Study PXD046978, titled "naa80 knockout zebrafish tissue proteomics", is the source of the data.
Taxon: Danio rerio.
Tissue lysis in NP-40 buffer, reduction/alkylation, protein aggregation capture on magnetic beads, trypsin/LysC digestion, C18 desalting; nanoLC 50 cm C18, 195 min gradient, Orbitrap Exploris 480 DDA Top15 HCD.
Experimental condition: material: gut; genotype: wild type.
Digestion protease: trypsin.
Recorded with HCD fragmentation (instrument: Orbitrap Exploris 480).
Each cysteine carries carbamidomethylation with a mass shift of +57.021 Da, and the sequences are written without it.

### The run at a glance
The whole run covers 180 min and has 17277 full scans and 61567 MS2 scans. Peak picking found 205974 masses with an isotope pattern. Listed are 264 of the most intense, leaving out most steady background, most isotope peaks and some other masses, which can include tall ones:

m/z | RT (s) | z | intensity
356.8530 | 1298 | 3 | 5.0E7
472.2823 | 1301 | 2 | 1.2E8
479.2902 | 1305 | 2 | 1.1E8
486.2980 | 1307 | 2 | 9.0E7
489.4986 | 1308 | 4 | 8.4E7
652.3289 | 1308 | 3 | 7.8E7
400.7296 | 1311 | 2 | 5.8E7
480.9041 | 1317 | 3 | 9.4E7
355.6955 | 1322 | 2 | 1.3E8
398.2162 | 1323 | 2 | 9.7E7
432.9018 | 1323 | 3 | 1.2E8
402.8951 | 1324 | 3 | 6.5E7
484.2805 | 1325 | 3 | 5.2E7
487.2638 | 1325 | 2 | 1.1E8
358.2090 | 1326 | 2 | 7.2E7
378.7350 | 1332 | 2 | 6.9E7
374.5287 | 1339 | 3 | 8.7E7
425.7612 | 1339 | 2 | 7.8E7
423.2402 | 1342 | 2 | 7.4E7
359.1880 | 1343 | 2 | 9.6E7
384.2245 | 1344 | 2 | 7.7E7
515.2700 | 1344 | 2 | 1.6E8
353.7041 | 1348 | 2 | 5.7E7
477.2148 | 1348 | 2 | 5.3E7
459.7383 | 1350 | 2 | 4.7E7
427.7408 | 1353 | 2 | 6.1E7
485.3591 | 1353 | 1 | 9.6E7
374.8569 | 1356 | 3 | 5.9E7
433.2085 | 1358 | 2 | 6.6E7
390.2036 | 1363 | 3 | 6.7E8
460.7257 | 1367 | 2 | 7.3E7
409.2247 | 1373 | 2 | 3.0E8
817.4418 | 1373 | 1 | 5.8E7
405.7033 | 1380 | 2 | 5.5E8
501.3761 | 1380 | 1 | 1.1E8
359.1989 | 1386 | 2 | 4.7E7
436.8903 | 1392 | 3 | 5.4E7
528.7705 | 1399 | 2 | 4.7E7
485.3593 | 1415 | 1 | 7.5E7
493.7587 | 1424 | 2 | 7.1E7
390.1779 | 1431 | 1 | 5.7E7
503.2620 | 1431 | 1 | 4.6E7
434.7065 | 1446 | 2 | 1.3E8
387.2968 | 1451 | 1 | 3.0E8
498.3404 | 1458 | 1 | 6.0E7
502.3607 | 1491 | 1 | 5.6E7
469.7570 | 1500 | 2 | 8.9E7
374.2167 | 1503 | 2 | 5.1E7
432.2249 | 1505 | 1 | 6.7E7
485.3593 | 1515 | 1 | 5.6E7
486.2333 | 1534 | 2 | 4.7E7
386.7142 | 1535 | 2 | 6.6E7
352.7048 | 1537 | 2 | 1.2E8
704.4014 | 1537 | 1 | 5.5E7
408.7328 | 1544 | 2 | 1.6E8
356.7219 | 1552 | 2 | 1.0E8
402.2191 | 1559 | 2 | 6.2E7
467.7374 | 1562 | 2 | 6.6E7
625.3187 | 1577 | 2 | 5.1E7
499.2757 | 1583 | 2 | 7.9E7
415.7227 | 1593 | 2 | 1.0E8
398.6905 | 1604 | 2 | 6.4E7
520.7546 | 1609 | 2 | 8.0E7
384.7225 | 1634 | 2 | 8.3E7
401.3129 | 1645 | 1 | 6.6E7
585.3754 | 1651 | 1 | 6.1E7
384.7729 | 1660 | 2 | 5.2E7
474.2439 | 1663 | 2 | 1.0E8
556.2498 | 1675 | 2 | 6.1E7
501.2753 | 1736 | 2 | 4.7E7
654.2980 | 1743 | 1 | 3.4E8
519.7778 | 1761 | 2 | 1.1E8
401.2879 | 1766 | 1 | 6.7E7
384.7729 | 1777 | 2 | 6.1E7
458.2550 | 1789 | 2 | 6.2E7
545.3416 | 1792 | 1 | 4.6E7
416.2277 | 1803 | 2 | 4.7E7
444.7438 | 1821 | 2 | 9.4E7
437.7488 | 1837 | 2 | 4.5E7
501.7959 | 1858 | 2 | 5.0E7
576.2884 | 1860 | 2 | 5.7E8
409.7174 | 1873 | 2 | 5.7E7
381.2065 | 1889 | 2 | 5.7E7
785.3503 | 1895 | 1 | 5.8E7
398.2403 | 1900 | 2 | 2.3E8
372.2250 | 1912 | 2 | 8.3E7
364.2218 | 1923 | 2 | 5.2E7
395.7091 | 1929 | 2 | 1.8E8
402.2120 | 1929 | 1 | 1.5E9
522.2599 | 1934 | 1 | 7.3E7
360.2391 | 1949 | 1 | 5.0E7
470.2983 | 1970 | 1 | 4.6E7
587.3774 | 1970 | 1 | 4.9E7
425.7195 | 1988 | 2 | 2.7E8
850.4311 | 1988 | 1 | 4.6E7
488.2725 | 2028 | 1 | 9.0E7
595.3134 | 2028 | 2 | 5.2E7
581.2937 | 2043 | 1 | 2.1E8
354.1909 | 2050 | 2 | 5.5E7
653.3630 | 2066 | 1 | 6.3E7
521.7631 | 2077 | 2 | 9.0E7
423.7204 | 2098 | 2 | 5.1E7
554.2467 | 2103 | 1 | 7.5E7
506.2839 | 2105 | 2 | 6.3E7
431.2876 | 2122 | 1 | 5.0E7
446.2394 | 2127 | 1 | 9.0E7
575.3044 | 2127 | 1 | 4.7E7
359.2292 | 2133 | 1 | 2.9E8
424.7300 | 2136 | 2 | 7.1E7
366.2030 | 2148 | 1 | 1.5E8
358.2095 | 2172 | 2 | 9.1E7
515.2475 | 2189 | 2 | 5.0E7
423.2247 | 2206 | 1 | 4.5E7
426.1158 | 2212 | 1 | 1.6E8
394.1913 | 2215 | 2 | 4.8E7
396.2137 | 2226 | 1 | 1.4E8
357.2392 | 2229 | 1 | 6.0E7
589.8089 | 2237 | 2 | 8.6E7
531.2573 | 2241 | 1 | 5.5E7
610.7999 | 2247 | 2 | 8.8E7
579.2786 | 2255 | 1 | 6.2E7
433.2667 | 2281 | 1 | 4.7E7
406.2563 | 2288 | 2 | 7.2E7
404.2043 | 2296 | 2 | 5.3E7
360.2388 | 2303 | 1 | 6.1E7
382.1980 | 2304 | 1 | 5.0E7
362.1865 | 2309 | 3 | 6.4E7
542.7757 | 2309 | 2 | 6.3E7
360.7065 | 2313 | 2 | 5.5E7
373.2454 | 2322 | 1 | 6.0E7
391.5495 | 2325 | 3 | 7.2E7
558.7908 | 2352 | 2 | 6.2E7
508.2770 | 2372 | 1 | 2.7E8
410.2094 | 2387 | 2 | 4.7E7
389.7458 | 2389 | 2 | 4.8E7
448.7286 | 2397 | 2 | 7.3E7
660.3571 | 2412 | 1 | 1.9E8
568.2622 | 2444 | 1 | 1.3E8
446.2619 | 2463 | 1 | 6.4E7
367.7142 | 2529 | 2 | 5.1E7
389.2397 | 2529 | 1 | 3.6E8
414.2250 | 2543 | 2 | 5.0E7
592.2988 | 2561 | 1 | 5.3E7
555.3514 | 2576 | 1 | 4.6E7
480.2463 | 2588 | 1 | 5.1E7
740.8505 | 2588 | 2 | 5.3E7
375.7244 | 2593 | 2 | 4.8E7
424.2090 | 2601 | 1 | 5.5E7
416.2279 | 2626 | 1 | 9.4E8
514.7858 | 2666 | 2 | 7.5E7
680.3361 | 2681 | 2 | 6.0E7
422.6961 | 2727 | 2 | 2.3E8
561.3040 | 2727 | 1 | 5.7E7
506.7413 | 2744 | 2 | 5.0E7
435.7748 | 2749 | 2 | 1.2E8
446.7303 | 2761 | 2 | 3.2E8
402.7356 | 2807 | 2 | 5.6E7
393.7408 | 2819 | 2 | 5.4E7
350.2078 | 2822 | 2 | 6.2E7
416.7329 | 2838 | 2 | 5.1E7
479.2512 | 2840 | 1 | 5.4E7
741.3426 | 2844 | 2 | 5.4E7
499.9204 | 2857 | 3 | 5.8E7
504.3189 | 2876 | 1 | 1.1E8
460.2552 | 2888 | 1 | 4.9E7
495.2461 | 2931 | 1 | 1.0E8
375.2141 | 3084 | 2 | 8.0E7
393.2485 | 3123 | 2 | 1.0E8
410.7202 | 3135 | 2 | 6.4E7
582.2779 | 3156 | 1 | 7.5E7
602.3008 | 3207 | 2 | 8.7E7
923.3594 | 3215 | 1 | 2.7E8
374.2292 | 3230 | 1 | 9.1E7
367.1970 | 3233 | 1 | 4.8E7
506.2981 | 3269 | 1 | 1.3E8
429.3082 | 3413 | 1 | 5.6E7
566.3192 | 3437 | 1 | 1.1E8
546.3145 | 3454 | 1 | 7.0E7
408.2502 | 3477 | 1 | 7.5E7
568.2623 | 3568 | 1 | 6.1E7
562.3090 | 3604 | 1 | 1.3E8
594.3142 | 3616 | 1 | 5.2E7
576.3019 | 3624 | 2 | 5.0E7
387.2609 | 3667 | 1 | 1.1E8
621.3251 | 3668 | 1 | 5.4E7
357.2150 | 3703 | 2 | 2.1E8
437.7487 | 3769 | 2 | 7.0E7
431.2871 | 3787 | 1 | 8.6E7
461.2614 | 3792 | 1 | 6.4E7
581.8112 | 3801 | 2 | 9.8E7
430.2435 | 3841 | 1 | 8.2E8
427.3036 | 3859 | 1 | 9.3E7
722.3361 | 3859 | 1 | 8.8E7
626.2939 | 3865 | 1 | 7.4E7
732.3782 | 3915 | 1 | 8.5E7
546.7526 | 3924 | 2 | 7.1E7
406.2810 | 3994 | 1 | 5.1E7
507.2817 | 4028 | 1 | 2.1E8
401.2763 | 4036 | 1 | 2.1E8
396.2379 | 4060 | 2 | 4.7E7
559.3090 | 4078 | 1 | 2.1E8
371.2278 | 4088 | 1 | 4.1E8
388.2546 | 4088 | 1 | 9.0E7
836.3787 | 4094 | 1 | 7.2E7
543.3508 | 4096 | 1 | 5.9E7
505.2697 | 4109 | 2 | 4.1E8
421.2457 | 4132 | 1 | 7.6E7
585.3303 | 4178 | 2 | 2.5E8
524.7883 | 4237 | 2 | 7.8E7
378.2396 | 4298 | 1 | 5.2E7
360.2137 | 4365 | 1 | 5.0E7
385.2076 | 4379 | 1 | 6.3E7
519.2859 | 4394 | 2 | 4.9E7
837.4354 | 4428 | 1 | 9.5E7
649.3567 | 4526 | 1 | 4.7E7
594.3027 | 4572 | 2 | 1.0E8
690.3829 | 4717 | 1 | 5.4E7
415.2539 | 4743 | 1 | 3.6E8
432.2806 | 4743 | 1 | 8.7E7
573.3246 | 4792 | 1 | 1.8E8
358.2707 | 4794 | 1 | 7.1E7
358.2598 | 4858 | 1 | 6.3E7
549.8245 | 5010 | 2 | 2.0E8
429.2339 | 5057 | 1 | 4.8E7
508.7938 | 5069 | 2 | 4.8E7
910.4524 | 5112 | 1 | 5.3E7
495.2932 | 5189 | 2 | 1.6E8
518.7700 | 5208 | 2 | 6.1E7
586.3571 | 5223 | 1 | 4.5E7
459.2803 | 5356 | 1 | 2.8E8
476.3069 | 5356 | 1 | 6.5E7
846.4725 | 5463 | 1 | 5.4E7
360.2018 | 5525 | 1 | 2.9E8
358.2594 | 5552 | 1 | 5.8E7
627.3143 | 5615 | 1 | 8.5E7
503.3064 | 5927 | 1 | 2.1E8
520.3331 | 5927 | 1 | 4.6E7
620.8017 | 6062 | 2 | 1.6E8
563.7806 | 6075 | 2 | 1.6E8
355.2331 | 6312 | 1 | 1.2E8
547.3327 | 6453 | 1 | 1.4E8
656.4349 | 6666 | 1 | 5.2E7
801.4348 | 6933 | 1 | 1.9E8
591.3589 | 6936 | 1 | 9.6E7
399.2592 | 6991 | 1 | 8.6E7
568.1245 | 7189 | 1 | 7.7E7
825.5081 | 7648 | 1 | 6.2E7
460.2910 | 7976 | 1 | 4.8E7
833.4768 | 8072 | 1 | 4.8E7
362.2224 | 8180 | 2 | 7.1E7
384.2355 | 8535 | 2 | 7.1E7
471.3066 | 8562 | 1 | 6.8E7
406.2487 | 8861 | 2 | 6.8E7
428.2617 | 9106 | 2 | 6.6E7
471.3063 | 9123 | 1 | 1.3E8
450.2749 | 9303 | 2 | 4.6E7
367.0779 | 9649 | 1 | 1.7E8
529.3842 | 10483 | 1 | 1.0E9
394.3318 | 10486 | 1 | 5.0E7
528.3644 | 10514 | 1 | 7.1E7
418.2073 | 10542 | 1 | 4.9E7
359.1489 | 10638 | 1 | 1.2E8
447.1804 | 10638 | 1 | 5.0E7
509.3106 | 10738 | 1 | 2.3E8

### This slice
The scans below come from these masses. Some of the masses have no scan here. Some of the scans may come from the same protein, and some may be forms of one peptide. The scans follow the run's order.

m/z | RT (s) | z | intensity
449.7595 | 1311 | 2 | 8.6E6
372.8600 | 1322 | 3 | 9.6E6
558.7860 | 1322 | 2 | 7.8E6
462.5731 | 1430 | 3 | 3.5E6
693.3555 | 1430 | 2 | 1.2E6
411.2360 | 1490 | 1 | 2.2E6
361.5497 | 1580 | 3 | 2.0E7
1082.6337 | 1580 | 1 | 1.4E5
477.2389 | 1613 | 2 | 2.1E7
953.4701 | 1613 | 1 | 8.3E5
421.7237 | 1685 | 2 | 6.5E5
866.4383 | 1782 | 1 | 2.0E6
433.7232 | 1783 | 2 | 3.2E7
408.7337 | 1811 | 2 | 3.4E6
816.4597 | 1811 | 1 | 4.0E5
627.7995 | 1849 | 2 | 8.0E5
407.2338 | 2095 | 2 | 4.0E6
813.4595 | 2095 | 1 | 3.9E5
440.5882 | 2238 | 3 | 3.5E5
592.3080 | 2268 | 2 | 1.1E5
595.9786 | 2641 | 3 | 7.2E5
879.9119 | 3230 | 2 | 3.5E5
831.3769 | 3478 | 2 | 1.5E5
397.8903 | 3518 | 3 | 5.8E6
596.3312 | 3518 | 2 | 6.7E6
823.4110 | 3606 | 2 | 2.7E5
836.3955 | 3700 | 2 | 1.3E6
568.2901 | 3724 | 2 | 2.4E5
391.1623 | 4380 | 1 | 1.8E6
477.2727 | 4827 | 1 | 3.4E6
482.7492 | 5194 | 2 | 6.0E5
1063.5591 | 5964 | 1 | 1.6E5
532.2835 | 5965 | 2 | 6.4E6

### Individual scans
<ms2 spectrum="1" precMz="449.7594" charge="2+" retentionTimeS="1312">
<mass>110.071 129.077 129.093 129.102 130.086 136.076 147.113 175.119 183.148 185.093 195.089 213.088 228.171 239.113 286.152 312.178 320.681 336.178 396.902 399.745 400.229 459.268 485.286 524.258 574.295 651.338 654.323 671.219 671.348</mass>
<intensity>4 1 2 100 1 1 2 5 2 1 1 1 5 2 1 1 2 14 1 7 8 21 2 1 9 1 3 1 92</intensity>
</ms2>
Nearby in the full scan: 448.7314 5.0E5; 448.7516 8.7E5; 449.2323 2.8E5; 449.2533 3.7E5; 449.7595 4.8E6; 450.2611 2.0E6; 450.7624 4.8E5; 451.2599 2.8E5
Marked peaks: 175.12 y1 | 459.27 y4 | 574.30 y5 | 671.35 y6 | 336.18 y6++ | 400.23 y7++ | 228.17 b2 | 286.15 y2-NH3 | 654.32 y6-NH3 | 185.09 PD-CO internal | 213.09 PD internal
Best hit: VKPDGVQR (confidence 99%)

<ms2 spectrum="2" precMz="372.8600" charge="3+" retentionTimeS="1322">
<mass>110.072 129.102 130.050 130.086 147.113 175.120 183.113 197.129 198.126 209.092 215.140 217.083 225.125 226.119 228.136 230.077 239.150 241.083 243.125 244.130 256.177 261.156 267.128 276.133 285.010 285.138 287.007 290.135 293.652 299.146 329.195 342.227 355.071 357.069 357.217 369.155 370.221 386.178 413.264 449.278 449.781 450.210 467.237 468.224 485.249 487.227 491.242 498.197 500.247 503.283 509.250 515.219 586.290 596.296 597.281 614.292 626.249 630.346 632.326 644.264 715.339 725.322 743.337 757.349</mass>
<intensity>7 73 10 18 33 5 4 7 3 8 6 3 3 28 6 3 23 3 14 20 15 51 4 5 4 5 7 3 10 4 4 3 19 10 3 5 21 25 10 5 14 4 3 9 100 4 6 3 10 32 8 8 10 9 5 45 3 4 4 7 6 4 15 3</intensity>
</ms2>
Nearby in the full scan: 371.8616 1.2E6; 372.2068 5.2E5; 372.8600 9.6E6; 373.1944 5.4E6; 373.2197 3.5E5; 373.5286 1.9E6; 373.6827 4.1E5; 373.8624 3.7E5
Marked peaks: 147.11 y1 | 261.16 y2 | 503.28 y4 | 632.33 y5 | 509.25 y8++ | 256.18 b2 | 370.22 b3 | 485.25 b4 | 243.13 b4++ | 614.29 b5 | 743.34 b6 | 129.10 y1-H2O | 130.09 y1-NH3 | 244.13 y2-NH3 | 357.22 y3-NH3 | 500.25 y8-H2O++ | 239.15 b2-NH3 | 467.24 b4-H2O | 468.22 b4-NH3 | 725.32 b6-H2O | 342.23 a3 | 715.34 a6 | 228.14 LN internal | 230.08 ND internal | 386.18 RND internal | 515.22 RNDE internal
Best hit: VRNDEELNK (confidence 99%)

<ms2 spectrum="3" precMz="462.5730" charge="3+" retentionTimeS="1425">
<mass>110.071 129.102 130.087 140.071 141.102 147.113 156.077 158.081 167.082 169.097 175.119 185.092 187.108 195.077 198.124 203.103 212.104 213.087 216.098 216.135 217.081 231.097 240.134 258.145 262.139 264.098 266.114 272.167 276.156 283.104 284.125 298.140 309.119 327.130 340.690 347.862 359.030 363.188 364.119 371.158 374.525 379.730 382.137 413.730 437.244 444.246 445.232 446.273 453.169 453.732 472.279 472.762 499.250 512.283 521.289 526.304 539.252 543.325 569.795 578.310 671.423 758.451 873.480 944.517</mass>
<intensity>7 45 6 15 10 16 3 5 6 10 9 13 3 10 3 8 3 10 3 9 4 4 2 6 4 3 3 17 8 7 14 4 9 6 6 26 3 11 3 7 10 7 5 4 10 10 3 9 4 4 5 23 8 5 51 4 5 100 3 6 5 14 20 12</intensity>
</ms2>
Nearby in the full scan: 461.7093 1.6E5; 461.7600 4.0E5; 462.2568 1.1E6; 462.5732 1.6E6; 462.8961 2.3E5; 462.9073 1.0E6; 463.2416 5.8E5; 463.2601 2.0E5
Marked peaks: 175.12 y1 | 446.27 y4 | 543.33 y5 | 272.17 y5++ | 671.42 y6 | 758.45 y7 | 379.73 y7++ | 873.48 y8 | 437.24 y8++ | 944.52 y9 | 472.76 y9++ | 521.29 y10++ | 347.86 y10+++ | 578.31 y11++ | 231.10 b2 | 526.30 y5-NH3 | 512.28 y10-H2O++ | 569.80 y11-NH3++ | 213.09 b2-H2O | 327.13 b3-H2O | 203.10 a2 | 141.10 PA-CO internal | 169.10 PA internal | 198.12 SK-H2O internal | 212.10 NP internal | 216.10 TN internal | 216.14 SK internal | 284.13 PAD internal | 371.16 PADS internal | 499.25 PADSK internal
Best hit: ETNPADSKPGTIR (confidence 99%)

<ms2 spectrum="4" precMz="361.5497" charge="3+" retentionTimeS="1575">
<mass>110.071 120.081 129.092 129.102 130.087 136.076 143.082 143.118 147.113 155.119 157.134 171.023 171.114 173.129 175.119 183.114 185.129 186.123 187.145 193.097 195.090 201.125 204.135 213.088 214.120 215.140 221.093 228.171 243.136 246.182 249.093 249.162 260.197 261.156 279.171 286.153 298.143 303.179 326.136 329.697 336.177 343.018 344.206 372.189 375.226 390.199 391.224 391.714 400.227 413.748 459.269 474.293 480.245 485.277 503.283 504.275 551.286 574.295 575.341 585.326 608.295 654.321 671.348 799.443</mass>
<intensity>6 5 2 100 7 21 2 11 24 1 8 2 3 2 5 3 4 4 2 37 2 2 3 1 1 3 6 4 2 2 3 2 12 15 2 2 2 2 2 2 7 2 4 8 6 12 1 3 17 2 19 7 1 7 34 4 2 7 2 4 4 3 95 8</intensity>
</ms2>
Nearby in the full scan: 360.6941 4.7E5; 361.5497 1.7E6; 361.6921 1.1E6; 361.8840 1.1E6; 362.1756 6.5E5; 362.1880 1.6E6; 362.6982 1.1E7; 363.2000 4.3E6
Against scan 1, this peptide measures about 184.12 Da heavier. The peaks in common include scan 1's y1, y4, y5, y6, y6++ and y7++.
Marked peaks: 175.12 y1 | 303.18 y2 | 459.27 y4 | 574.30 y5 | 671.35 y6 | 336.18 y6++ | 799.44 y7 | 400.23 y7++ | 485.28 y9++ | 185.13 b2 | 286.15 y2-NH3 | 654.32 y6-NH3 | 391.22 y7-H2O++ | 391.71 y7-NH3++ | 157.13 a2
Best hit: IAVKPDGVQR (confidence 90%) or LAVKPDGVQR (confidence 10%)
Leucine and isoleucine cannot be told apart here.

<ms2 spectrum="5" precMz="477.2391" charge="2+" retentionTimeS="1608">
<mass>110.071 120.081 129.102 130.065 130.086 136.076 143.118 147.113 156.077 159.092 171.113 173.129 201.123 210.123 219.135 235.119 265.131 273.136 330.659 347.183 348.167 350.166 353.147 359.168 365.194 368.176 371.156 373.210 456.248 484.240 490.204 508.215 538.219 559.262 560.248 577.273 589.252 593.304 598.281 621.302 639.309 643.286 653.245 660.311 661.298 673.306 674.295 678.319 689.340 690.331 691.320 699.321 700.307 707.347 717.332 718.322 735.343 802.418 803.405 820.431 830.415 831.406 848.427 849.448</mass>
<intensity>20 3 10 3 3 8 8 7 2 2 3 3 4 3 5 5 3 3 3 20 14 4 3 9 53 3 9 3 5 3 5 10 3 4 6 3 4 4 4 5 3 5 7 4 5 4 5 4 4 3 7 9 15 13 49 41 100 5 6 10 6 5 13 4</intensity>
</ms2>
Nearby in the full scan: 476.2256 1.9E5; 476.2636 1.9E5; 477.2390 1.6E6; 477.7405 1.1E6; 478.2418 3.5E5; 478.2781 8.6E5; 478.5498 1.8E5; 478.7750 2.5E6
Marked peaks: 219.14 y2 | 365.19 b3 | 577.27 b5 | 678.32 b6 | 735.34 b7 | 368.18 b7++ | 848.43 b8 | 201.12 y2-H2O | 210.12 b2-H2O | 347.18 b3-H2O | 348.17 b3-NH3 | 559.26 b5-H2O | 560.25 b5-NH3 | 660.31 b6-H2O | 661.30 b6-NH3 | 330.66 b6-H2O++ | 717.33 b7-H2O | 718.32 b7-NH3 | 359.17 b7-H2O++ | 830.42 b8-H2O | 831.41 b8-NH3 | 707.35 a7 | 820.43 a8 | 143.12 GI-CO internal | 171.11 GI internal | 235.12 HP internal | 371.16 PDTG internal | 484.24 PDTGI internal | 110.07 immonium H
Best hit: QVHPDTGIS (confidence 99%)

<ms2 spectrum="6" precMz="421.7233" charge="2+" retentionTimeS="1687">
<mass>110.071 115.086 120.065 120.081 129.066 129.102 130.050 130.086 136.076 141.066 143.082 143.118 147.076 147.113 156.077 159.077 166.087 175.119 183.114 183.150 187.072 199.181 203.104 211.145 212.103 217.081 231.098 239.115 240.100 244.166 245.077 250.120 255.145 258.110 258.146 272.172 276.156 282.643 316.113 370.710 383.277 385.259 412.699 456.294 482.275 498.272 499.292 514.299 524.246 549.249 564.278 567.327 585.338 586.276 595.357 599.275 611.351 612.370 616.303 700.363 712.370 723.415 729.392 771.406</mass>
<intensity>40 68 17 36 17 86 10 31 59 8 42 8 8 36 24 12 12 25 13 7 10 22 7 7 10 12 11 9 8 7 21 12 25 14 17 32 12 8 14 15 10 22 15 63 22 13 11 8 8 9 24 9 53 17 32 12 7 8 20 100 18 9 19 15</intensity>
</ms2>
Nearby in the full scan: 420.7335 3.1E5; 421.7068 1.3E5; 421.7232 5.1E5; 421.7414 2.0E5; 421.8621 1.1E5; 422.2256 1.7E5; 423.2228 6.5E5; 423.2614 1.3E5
Marked peaks: 175.12 y1 | 272.17 y2 | 385.26 y3 | 456.29 y4 | 585.34 y5 | 700.36 y6 | 771.41 y7 | 143.08 b2 | 258.11 b3 | 255.15 y2-NH3 | 567.33 y5-H2O | 240.10 b3-H2O | 115.09 a2 | 316.11 ADE internal
Best hit: AADEALPR (confidence 99%)

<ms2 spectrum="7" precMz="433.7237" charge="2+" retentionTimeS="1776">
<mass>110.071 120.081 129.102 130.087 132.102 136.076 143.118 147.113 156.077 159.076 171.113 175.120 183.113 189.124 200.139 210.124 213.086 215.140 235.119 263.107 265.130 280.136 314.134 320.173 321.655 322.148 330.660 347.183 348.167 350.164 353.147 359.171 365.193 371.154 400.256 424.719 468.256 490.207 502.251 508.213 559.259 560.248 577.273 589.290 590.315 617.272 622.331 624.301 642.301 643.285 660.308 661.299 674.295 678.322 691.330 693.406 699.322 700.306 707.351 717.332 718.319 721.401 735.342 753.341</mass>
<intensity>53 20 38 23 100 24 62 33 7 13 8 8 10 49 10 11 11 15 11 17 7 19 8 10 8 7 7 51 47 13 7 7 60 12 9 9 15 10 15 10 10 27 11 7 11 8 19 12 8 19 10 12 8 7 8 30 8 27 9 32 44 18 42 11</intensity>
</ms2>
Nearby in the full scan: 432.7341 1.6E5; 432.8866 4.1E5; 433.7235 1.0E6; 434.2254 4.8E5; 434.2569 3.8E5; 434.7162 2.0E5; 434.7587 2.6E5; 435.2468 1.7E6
Compared with scan 5, this peptide measures about 87.03 Da lighter. The peaks in common include that scan's b3, b5, b6 and b7. Shifted by that mass: scan 5's y2 to 132.10 (y1 here).
Marked peaks: 132.10 y1 | 189.12 y2 | 502.25 y5 | 365.19 b3 | 577.27 b5 | 678.32 b6 | 735.34 b7 | 171.11 y2-H2O | 210.12 b2-H2O | 347.18 b3-H2O | 348.17 b3-NH3 | 559.26 b5-H2O | 560.25 b5-NH3 | 280.14 b5-H2O++ | 660.31 b6-H2O | 661.30 b6-NH3 | 330.66 b6-H2O++ | 717.33 b7-H2O | 718.32 b7-NH3 | 359.17 b7-H2O++ | 200.14 a2 | 707.35 a7 | 424.72 precursor-H2O++ | 159.08 TG internal | 213.09 PD internal | 235.12 HP internal | 314.13 PDT internal | 371.15 PDTG internal | 110.07 immonium H
Best hit: QVHPDTGI (confidence 95%)

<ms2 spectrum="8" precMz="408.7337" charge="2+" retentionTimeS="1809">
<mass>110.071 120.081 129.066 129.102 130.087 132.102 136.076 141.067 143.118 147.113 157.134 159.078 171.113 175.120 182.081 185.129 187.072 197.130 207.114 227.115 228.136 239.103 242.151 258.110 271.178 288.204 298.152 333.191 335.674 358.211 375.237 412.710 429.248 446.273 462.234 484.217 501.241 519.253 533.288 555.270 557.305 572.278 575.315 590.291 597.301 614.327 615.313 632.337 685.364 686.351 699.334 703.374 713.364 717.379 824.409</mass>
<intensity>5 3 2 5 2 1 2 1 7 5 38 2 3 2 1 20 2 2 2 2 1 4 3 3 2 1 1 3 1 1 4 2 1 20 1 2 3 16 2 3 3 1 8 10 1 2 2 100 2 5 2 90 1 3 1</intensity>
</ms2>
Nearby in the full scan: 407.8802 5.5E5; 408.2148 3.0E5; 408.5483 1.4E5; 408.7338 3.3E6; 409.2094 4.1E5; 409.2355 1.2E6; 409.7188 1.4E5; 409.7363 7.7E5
Marked peaks: 132.10 y1 | 288.20 y2 | 375.24 y3 | 446.27 y4 | 575.32 y5 | 632.34 y6 | 703.37 y7 | 185.13 b2 | 242.15 b3 | 685.36 b7 | 271.18 y2-NH3 | 358.21 y3-NH3 | 429.25 y4-NH3 | 557.31 y5-H2O | 614.33 y6-H2O | 615.31 y6-NH3 | 686.35 y7-NH3 | 157.13 a2 | 129.07 AG internal | 141.07 AS-H2O internal | 159.08 AS internal | 187.07 GE internal | 258.11 AGE internal
Best hit: IAGEASRL (confidence 99%)

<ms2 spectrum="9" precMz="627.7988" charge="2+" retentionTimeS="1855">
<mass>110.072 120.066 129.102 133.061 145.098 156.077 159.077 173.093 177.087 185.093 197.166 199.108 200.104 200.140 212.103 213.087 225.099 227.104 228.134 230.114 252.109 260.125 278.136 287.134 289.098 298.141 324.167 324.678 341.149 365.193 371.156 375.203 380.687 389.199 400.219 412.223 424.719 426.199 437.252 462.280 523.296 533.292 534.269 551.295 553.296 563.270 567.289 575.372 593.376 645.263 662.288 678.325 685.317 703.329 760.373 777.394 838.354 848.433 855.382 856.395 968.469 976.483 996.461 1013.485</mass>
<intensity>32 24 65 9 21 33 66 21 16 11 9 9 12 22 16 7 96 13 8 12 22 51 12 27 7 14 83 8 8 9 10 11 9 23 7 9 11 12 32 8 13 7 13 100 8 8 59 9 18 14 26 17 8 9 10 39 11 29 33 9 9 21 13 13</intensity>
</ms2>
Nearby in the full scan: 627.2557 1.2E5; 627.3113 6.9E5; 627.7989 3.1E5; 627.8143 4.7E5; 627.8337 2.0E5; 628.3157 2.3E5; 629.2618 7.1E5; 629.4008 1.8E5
Marked peaks: 156.08 y1 | 567.29 y6 | 855.38 y8 | 968.47 y9 | 173.09 b2 | 287.13 b3 | 400.22 b4 | 365.19 y4-H2O | 678.33 y7-NH3 | 838.35 y8-NH3 | 145.10 a2 | 110.07 immonium H
Best hit: TANICQPSAGVH (confidence 75%) or something unlisted (confidence 25%)

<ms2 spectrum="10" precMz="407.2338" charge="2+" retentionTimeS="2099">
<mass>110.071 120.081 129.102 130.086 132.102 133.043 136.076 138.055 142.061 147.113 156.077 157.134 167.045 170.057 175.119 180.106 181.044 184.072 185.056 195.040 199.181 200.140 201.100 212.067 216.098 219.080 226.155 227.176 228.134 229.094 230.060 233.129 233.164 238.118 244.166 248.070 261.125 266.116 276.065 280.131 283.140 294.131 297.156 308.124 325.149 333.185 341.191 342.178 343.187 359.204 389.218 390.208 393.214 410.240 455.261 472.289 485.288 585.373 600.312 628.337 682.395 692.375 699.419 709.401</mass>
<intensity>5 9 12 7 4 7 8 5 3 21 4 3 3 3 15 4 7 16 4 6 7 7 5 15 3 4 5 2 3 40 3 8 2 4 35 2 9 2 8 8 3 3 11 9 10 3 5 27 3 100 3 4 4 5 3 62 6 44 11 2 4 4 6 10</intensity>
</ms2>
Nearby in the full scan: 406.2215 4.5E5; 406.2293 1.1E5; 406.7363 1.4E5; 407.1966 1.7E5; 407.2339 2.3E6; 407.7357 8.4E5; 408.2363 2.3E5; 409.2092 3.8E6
Marked peaks: 175.12 y1 | 359.20 y3 | 472.29 y4 | 585.37 y5 | 699.42 y6 | 229.09 b2 | 342.18 b3 | 455.26 b4 | 341.19 y3-H2O | 228.13 y4-NH3++ | 682.40 y6-NH3 | 212.07 b2-NH3 | 325.15 b3-NH3 | 201.10 a2 | 199.18 LL-CO internal | 227.18 LL internal
Best hit: NNLLPSR (confidence 99%)

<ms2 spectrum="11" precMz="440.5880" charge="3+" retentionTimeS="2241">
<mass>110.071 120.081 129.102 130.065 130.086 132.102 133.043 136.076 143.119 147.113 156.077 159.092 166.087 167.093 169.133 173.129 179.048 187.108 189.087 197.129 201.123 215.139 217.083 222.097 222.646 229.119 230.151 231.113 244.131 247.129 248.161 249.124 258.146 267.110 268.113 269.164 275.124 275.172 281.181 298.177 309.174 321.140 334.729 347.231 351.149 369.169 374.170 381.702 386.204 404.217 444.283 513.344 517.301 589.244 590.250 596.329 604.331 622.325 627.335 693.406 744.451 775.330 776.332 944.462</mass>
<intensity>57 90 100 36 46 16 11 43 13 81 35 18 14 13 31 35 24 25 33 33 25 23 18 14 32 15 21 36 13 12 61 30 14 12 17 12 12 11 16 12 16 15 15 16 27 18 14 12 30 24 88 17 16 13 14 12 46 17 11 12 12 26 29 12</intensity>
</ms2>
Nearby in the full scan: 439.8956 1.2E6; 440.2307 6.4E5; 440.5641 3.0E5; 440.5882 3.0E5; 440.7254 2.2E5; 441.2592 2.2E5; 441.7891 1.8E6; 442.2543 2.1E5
Marked peaks: 147.11 y1 | 513.34 y5 | 596.33 y10++ | 244.13 b2 | 404.22 b6++ | 129.10 y1-H2O | 130.09 y1-NH3 | 627.34 b5-NH3 | 944.46 b8-NH3 | 120.08 immonium F | 136.08 immonium Y
Best hit: KDRPFYPGLVK (confidence 50%) or something unlisted (confidence 50%)

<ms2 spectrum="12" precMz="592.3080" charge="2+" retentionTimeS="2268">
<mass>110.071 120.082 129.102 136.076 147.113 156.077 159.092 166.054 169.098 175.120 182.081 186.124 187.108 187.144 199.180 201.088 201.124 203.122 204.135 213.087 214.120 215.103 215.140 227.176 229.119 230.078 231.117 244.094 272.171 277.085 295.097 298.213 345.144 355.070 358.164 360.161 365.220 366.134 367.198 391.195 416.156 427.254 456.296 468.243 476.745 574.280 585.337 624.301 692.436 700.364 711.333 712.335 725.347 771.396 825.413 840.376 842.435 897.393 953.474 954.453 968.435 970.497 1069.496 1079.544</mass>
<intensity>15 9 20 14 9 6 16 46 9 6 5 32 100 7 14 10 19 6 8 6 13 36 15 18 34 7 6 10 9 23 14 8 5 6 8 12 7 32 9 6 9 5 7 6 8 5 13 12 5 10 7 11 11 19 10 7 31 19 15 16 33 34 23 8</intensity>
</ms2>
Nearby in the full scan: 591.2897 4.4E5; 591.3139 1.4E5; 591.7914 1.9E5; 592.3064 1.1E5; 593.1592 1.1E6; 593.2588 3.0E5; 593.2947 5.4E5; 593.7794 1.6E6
Relative to scan 6, this peptide measures about 341.17 Da heavier. The peaks in common include that scan's y1, y2, y4, y5, y6 and y7.
Marked peaks: 175.12 y1 | 272.17 y2 | 456.30 y4 | 585.34 y5 | 700.36 y6 | 771.40 y7 | 842.44 y8 | 970.50 y9 | 214.12 b2 | 825.41 y8-NH3 | 953.47 y9-NH3 | 476.75 y9-H2O++ | 186.12 a2
Best hit: NVQAADEALPR (confidence 99%)

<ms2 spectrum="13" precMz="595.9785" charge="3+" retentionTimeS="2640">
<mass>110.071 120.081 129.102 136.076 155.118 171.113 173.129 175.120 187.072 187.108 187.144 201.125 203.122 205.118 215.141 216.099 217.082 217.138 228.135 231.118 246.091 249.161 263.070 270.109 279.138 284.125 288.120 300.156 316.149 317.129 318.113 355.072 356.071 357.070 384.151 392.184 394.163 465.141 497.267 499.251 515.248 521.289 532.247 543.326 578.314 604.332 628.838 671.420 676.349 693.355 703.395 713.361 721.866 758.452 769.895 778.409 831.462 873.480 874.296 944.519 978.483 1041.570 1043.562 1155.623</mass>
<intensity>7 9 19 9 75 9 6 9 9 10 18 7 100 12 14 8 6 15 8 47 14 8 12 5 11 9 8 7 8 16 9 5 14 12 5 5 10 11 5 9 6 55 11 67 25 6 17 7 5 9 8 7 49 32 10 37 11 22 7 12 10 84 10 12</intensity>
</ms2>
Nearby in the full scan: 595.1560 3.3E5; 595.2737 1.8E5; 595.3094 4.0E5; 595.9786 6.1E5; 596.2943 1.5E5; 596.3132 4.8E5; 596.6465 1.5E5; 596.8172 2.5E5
Against scan 3, the neutral mass is about 400.22 Da heavier. Shared peaks include scan 3's y1, y5, y6, y7, y8, y9, y10++ and y11++.
Marked peaks: 175.12 y1 | 543.33 y5 | 671.42 y6 | 758.45 y7 | 873.48 y8 | 944.52 y9 | 1041.57 y10 | 521.29 y10++ | 1155.62 y11 | 578.31 y11++ | 628.84 y12++ | 693.36 y13++ | 721.87 y14++ | 778.41 y15++ | 231.12 b2 | 769.90 y15-NH3++ | 203.12 a2 | 171.11 LG internal | 187.07 GE internal | 187.14 TI-CO internal | 215.14 TI internal | 216.10 TN internal | 270.11 GET-H2O internal | 284.13 PAD internal | 288.12 GET internal | 300.16 LGE internal | 499.25 PADSK internal
Best hit: VMLGETNPADSKPGTIR (confidence 99%)

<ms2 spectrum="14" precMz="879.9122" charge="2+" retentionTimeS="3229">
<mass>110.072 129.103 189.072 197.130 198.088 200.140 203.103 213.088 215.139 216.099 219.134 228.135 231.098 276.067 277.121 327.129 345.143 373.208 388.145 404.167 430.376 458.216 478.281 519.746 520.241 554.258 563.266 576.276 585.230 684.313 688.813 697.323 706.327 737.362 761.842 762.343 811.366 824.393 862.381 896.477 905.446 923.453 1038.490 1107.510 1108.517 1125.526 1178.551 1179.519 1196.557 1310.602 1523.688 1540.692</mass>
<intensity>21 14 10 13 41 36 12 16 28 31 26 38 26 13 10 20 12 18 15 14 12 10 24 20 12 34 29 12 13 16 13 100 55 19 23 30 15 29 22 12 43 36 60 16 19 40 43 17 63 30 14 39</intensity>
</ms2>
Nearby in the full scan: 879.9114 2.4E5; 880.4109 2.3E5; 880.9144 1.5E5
Marked peaks: 219.13 y2 | 563.27 y5 | 228.14 b2 | 478.28 b4 | 737.36 b7 | 824.39 b8 | 923.45 b9 | 1038.49 b10 | 519.75 b10++ | 1125.53 b11 | 1196.56 b12 | 1310.60 b13 | 706.33 b14++ | 1540.69 b15 | 905.45 b9-H2O | 1107.51 b11-H2O | 554.26 b11-H2O++ | 1178.55 b12-H2O | 1179.52 b12-NH3 | 697.32 b14-H2O++ | 761.84 b15-H2O++ | 762.34 b15-NH3++ | 200.14 a2 | 198.09 NT-H2O internal | 203.10 TE-CO internal | 213.09 TE-H2O internal | 216.10 NT internal | 231.10 TE internal | 327.13 NTE-H2O internal | 345.14 NTE internal | 388.15 DSAN internal | 110.07 immonium H | 1108.52 b11-H2O isotope
Best hit: NIIHGSDSVDSANTEIS (confidence 99%)

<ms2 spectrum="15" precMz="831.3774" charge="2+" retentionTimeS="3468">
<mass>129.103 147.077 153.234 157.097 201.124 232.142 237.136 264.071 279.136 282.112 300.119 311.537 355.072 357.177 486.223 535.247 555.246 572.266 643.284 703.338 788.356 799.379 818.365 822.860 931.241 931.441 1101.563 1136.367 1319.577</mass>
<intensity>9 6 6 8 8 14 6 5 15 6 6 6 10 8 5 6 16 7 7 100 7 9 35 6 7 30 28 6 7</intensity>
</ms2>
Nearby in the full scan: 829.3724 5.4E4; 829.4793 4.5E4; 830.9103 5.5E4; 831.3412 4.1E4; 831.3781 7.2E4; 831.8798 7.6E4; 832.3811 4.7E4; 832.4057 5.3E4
Marked peaks: 232.14 y2 | 535.25 y5 | 703.34 y7 | 818.37 y8 | 931.44 y9 | 1101.56 y11 | 300.12 b3 | 282.11 b3-H2O | 157.10 a2 | 799.38 precursor-CH4SO++ | 822.86 precursor-NH3++ | 357.18 PATS internal
Best hit: SPDNM(ox)GLLDPATSDGR (confidence 90%)

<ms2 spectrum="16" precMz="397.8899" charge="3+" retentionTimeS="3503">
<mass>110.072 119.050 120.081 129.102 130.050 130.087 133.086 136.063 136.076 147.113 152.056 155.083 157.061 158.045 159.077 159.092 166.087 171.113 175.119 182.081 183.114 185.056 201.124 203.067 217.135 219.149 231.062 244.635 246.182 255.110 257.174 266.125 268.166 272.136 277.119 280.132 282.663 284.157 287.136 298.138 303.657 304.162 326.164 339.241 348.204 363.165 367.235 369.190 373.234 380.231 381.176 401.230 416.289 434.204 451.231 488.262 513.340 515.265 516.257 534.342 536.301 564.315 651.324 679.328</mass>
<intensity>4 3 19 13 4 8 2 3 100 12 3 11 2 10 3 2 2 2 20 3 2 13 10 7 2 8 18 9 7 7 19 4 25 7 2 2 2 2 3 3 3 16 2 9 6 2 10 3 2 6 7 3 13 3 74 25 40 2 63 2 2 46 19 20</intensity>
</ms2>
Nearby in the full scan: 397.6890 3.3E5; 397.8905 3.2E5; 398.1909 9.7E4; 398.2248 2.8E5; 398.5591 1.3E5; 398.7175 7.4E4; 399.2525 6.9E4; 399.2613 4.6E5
Marked peaks: 147.11 y1 | 246.18 y2 | 416.29 y4 | 513.34 y5 | 257.17 y5++ | 272.14 b2 | 369.19 b3 | 516.26 b4 | 679.33 b5 | 129.10 y1-H2O | 130.09 y1-NH3 | 255.11 b2-NH3 | 488.26 a4 | 651.32 a5 | 155.08 PG internal | 171.11 GL internal | 268.17 PGL internal | 367.24 PGLV internal | 401.23 RPF internal | 120.08 immonium F | 136.08 immonium Y
Best hit: DRPFYPGLVK (confidence 99%)

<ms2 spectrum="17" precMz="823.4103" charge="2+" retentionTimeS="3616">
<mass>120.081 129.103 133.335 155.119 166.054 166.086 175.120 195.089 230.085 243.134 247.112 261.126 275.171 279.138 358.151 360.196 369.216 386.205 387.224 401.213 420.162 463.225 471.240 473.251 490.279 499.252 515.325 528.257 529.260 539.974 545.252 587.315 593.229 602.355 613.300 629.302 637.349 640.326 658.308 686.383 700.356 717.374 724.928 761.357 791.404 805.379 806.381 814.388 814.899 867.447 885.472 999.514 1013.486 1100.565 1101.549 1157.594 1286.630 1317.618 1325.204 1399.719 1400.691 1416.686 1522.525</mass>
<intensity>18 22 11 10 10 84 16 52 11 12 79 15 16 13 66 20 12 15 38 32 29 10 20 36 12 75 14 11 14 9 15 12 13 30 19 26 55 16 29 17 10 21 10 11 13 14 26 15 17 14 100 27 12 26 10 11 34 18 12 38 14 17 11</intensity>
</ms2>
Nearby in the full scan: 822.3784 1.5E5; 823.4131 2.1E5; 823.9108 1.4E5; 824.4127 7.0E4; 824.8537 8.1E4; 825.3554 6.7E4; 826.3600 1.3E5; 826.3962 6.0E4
Marked peaks: 387.22 y4 | 515.33 y5 | 602.36 y6 | 717.37 y7 | 885.47 y9 | 999.51 y10 | 1100.57 y11 | 1286.63 y13 | 1399.72 y14 | 700.36 y14++ | 247.11 b2 | 360.20 b3 | 761.36 b7 | 369.22 y4-H2O | 386.21 y8-NH3++ | 867.45 y9-H2O | 528.26 b5-H2O | 629.30 b6-H2O | 814.90 precursor-NH3++ | 499.25 PADSK internal
Best hit: VM(ox)LGETNPADSKPGTI (confidence 99%)

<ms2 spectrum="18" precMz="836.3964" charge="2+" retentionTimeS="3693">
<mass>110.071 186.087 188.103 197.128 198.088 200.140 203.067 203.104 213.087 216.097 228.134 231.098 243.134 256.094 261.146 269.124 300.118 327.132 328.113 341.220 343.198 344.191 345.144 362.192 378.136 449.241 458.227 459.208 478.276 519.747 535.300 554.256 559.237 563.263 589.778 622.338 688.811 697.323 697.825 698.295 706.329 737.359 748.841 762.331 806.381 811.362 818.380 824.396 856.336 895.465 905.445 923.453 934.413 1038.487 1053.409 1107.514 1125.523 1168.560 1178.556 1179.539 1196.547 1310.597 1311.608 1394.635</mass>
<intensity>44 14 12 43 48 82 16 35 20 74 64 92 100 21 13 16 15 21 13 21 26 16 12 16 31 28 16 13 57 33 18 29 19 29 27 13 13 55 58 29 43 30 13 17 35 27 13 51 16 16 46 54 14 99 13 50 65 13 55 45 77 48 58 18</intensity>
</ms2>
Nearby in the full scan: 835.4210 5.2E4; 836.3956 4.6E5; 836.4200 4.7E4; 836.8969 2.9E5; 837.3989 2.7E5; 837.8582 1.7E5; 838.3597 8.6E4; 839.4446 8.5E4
Relative to scan 14, the neutral mass is about 87.03 Da lighter. The peaks in common include scan 14's b8, b9, b10, b10++, b11, b12, b13 and b14++.
Marked peaks: 261.15 y2 | 362.19 y3 | 228.13 b2 | 341.22 b3 | 478.28 b4 | 535.30 b5 | 622.34 b6 | 737.36 b7 | 824.40 b8 | 923.45 b9 | 1038.49 b10 | 519.75 b10++ | 1125.52 b11 | 563.26 b11++ | 1196.55 b12 | 1310.60 b13 | 706.33 b14++ | 243.13 y2-H2O | 458.23 y4-H2O | 459.21 y4-NH3 | 806.38 b8-H2O | 905.45 b9-H2O | 1107.51 b11-H2O | 554.26 b11-H2O++ | 1178.56 b12-H2O | 1179.54 b12-NH3 | 589.78 b12-H2O++ | 1394.64 b14-NH3 | 697.32 b14-H2O++ | 697.83 b14-NH3++ | 762.33 b15-NH3++ | 200.14 a2 | 895.47 a9 | 1168.56 a12 | 186.09 AN internal | 188.10 NT-CO internal | 198.09 NT-H2O internal | 203.07 SD internal | 203.10 TE-CO internal | 213.09 TE-H2O internal | 216.10 NT internal | 231.10 TE internal | 327.13 NTE-H2O internal | 345.14 NTE internal | 110.07 immonium H | 1311.61 b13 isotope
Best hit: NIIHGSDSVDSANTEI (confidence 99%)

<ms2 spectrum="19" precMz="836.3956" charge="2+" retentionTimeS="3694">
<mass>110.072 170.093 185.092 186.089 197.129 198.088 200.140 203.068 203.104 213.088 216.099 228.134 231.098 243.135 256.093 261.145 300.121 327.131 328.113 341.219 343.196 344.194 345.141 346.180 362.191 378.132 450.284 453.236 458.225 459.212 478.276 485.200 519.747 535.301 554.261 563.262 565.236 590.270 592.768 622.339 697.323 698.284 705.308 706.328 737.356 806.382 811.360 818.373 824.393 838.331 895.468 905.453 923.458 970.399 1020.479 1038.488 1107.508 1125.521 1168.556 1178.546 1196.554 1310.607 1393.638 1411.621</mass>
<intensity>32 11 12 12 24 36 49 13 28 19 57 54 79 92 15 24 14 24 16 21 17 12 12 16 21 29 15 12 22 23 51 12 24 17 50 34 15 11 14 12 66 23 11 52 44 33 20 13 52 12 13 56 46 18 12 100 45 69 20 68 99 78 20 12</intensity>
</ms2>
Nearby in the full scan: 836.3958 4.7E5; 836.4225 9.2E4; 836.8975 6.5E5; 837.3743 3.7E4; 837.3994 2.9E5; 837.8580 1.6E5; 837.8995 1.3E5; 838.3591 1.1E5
The same precursor as scan 18 and at about the same time. The peaks in common include scan 18's b10++, b11, b11++, b12, b13, b14++, y2 and y3.
Marked peaks: 261.15 y2 | 362.19 y3 | 228.13 b2 | 341.22 b3 | 478.28 b4 | 535.30 b5 | 622.34 b6 | 737.36 b7 | 824.39 b8 | 923.46 b9 | 1038.49 b10 | 519.75 b10++ | 1125.52 b11 | 563.26 b11++ | 1196.55 b12 | 1310.61 b13 | 706.33 b14++ | 243.14 y2-H2O | 458.23 y4-H2O | 459.21 y4-NH3 | 806.38 b8-H2O | 905.45 b9-H2O | 1020.48 b10-H2O | 1107.51 b11-H2O | 554.26 b11-H2O++ | 1178.55 b12-H2O | 590.27 b12-NH3++ | 1393.64 b14-H2O | 697.32 b14-H2O++ | 200.14 a2 | 450.28 a4 | 895.47 a9 | 1168.56 a12 | 186.09 AN internal | 198.09 NT-H2O internal | 203.07 SD internal | 203.10 TE-CO internal | 213.09 TE-H2O internal | 216.10 NT internal | 231.10 TE internal | 327.13 NTE-H2O internal | 345.14 NTE internal | 110.07 immonium H
Best hit: NIIHGSDSVDSANTEI (confidence 99%)

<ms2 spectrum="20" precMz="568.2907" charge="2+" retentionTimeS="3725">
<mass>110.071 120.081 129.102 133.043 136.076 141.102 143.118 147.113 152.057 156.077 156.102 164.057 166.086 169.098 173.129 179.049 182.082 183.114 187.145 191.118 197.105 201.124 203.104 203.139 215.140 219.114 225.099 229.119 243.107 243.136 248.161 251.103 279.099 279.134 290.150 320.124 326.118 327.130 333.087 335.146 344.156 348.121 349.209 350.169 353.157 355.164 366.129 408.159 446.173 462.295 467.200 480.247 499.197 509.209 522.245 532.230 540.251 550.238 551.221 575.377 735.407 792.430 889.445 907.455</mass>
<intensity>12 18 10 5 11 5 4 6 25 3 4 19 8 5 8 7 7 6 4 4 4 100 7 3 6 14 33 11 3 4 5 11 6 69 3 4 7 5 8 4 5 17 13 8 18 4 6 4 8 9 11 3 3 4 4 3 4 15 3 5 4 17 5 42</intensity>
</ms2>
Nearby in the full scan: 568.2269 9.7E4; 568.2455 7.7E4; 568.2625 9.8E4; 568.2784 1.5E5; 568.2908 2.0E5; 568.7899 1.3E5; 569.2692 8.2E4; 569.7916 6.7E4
Marked peaks: 147.11 y1 | 248.16 y2 | 349.21 y3 | 462.30 y4 | 575.38 y5 | 735.41 y6 | 792.43 y7 | 907.46 y8 | 229.12 b2 | 129.10 y1-H2O | 889.45 y8-H2O | 201.12 a2 | 333.09 DGC internal | 446.17 IDGC internal | 133.04 immonium C(cam)
Best hit: DIDGCIITTK (confidence 99%)

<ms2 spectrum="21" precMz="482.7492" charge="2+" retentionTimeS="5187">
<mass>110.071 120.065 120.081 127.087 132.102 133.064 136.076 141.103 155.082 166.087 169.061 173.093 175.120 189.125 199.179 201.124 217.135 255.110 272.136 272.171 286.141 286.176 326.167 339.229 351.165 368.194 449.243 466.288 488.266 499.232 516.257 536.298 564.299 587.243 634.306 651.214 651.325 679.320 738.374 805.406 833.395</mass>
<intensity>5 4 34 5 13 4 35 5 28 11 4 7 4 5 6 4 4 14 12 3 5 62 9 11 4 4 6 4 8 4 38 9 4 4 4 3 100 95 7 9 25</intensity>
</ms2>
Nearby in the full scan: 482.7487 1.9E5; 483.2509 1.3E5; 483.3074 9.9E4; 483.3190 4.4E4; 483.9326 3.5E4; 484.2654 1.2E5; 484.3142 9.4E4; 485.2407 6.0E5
Relative to scan 16, the neutral mass is about 227.16 Da lighter. The peaks in common include scan 16's b2, b4 and b5. Moved by the same mass: that scan's y4 to 189.13 (y2 here), y5 to 286.18 (y3 here).
Marked peaks: 132.10 y1 | 189.13 y2 | 286.18 y3 | 449.24 y4 | 272.14 b2 | 516.26 b4 | 679.32 b5 | 833.40 b7 | 255.11 b2-NH3 | 499.23 b4-NH3 | 488.27 a4 | 651.33 a5 | 127.09 PG-CO internal | 155.08 PG internal | 120.08 immonium F | 136.08 immonium Y
Best hit: DRPFYPGL (confidence 99%)

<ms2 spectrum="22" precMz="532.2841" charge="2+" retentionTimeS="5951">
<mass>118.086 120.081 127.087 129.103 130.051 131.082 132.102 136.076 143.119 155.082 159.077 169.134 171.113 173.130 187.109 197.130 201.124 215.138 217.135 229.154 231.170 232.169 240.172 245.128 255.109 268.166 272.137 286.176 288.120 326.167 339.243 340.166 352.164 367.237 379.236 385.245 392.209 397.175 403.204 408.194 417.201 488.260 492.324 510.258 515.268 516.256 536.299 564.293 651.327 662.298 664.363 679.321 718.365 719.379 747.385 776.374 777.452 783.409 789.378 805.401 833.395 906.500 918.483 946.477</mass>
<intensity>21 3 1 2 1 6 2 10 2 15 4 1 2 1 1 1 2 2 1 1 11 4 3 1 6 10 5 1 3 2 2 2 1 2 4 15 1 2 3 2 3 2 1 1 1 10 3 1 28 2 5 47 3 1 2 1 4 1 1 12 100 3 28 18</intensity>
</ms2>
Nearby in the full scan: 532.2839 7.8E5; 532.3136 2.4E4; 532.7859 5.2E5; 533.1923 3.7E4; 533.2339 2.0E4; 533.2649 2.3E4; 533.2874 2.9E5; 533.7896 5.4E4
Compared with scan 21, this peptide measures about 99.07 Da heavier. Shared peaks include scan 21's b2, b4, b5 and b7. Shifted by that mass: that scan's y1 to 231.17 (y2 here), y3 to 385.25 (y4 here).
Marked peaks: 118.09 y1 | 231.17 y2 | 385.25 y4 | 272.14 b2 | 516.26 b4 | 679.32 b5 | 340.17 b5++ | 776.37 b6 | 833.40 b7 | 417.20 b7++ | 946.48 b8 | 255.11 b2-NH3 | 352.16 b3-NH3 | 662.30 b5-NH3 | 408.19 b7-H2O++ | 488.26 a4 | 651.33 a5 | 805.40 a7 | 918.48 a8 | 127.09 PG-CO internal | 143.12 GL-CO internal | 155.08 PG internal | 171.11 GL internal | 217.14 PF-CO internal | 245.13 PF internal | 268.17 PGL internal | 564.29 RPFY internal | 120.08 immonium F | 136.08 immonium Y
Best hit: DRPFYPGLV (confidence 99%)

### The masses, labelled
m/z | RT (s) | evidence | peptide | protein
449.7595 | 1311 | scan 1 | VKPDGVQR | nme2b.1
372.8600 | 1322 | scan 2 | VRNDEELNK | hist1h2a4
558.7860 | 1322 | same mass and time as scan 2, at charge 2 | VRNDEELNK | hist1h2a4
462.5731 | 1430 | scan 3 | ETNPADSKPGTIR | nme2b.1
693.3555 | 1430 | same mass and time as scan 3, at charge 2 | ETNPADSKPGTIR | nme2b.1
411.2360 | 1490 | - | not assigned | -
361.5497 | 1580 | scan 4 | IAVKPDGVQR | nme2b.1
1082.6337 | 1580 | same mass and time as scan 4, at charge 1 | IAVKPDGVQR | nme2b.1
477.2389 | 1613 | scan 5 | QVHPDTGIS | hist1h2a4 (or a close relative)
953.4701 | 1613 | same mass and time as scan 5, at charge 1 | QVHPDTGIS | hist1h2a4 (or a close relative)
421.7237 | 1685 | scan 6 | AADEALPR | gpd2
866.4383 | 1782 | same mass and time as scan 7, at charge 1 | QVHPDTGI | hist1h2a4 (or a close relative)
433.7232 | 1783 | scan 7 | QVHPDTGI | hist1h2a4 (or a close relative)
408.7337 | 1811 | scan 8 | IAGEASRL | hist1h2a4 (or a close relative)
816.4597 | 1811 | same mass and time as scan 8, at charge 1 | IAGEASRL | hist1h2a4 (or a close relative)
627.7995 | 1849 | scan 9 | TANICQPSAGVH (uncertain) | gpd2, if the peptide is right
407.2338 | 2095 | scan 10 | NNLLPSR | rps15a
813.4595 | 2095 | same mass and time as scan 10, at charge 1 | NNLLPSR | rps15a
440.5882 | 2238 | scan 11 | KDRPFYPGLVK (only a guess) | nme2b.1, if the peptide is right
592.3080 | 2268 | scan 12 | NVQAADEALPR | gpd2
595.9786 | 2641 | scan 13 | VMLGETNPADSKPGTIR | nme2b.1
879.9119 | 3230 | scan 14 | NIIHGSDSVDSANTEIS | nme2b.1
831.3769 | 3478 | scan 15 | SPDNM(ox)GLLDPATSDGR | gpd2
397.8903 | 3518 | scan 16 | DRPFYPGLVK | nme2b.1
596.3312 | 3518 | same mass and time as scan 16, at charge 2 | DRPFYPGLVK | nme2b.1
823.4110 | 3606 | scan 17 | VM(ox)LGETNPADSKPGTI | nme2b.1
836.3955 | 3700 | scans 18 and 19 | NIIHGSDSVDSANTEI | nme2b.1
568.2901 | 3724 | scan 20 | DIDGCIITTK | pnkp
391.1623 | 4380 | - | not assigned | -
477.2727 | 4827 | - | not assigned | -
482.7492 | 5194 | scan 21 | DRPFYPGL | nme2b.1
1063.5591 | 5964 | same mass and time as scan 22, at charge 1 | DRPFYPGLV | nme2b.1
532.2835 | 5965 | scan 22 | DRPFYPGLV | nme2b.1

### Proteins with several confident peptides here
- Scans 1, 3, 4, 13, 14, 16, 17, 18, 19, 21 and 22: 10 peptides of Nucleoside diphosphate kinase (nme2b.1, A0AB13A7B3). These scans cover residues 10-19, 69-78, 101-117 and 127-143 of its 164 residues. Scan 11 may belong here too.
- Scans 2, 5, 7 and 8: 4 peptides of Histone cluster 1 H2A family member 4 (hist1h2a4, A0AC58IZF0). These scans cover residues 88-96, 170-178 and 196-203 of its 398 residues. 3 of the peptides could also come from a close relative.
- Scans 6, 12 and 15: 3 peptides of Glycerol-3-phosphate dehydrogenase, mitochondrial (gpd2, F1Q555). These scans cover residues 323-338 and 561-571 of its 726 residues. Scan 9 may belong here too.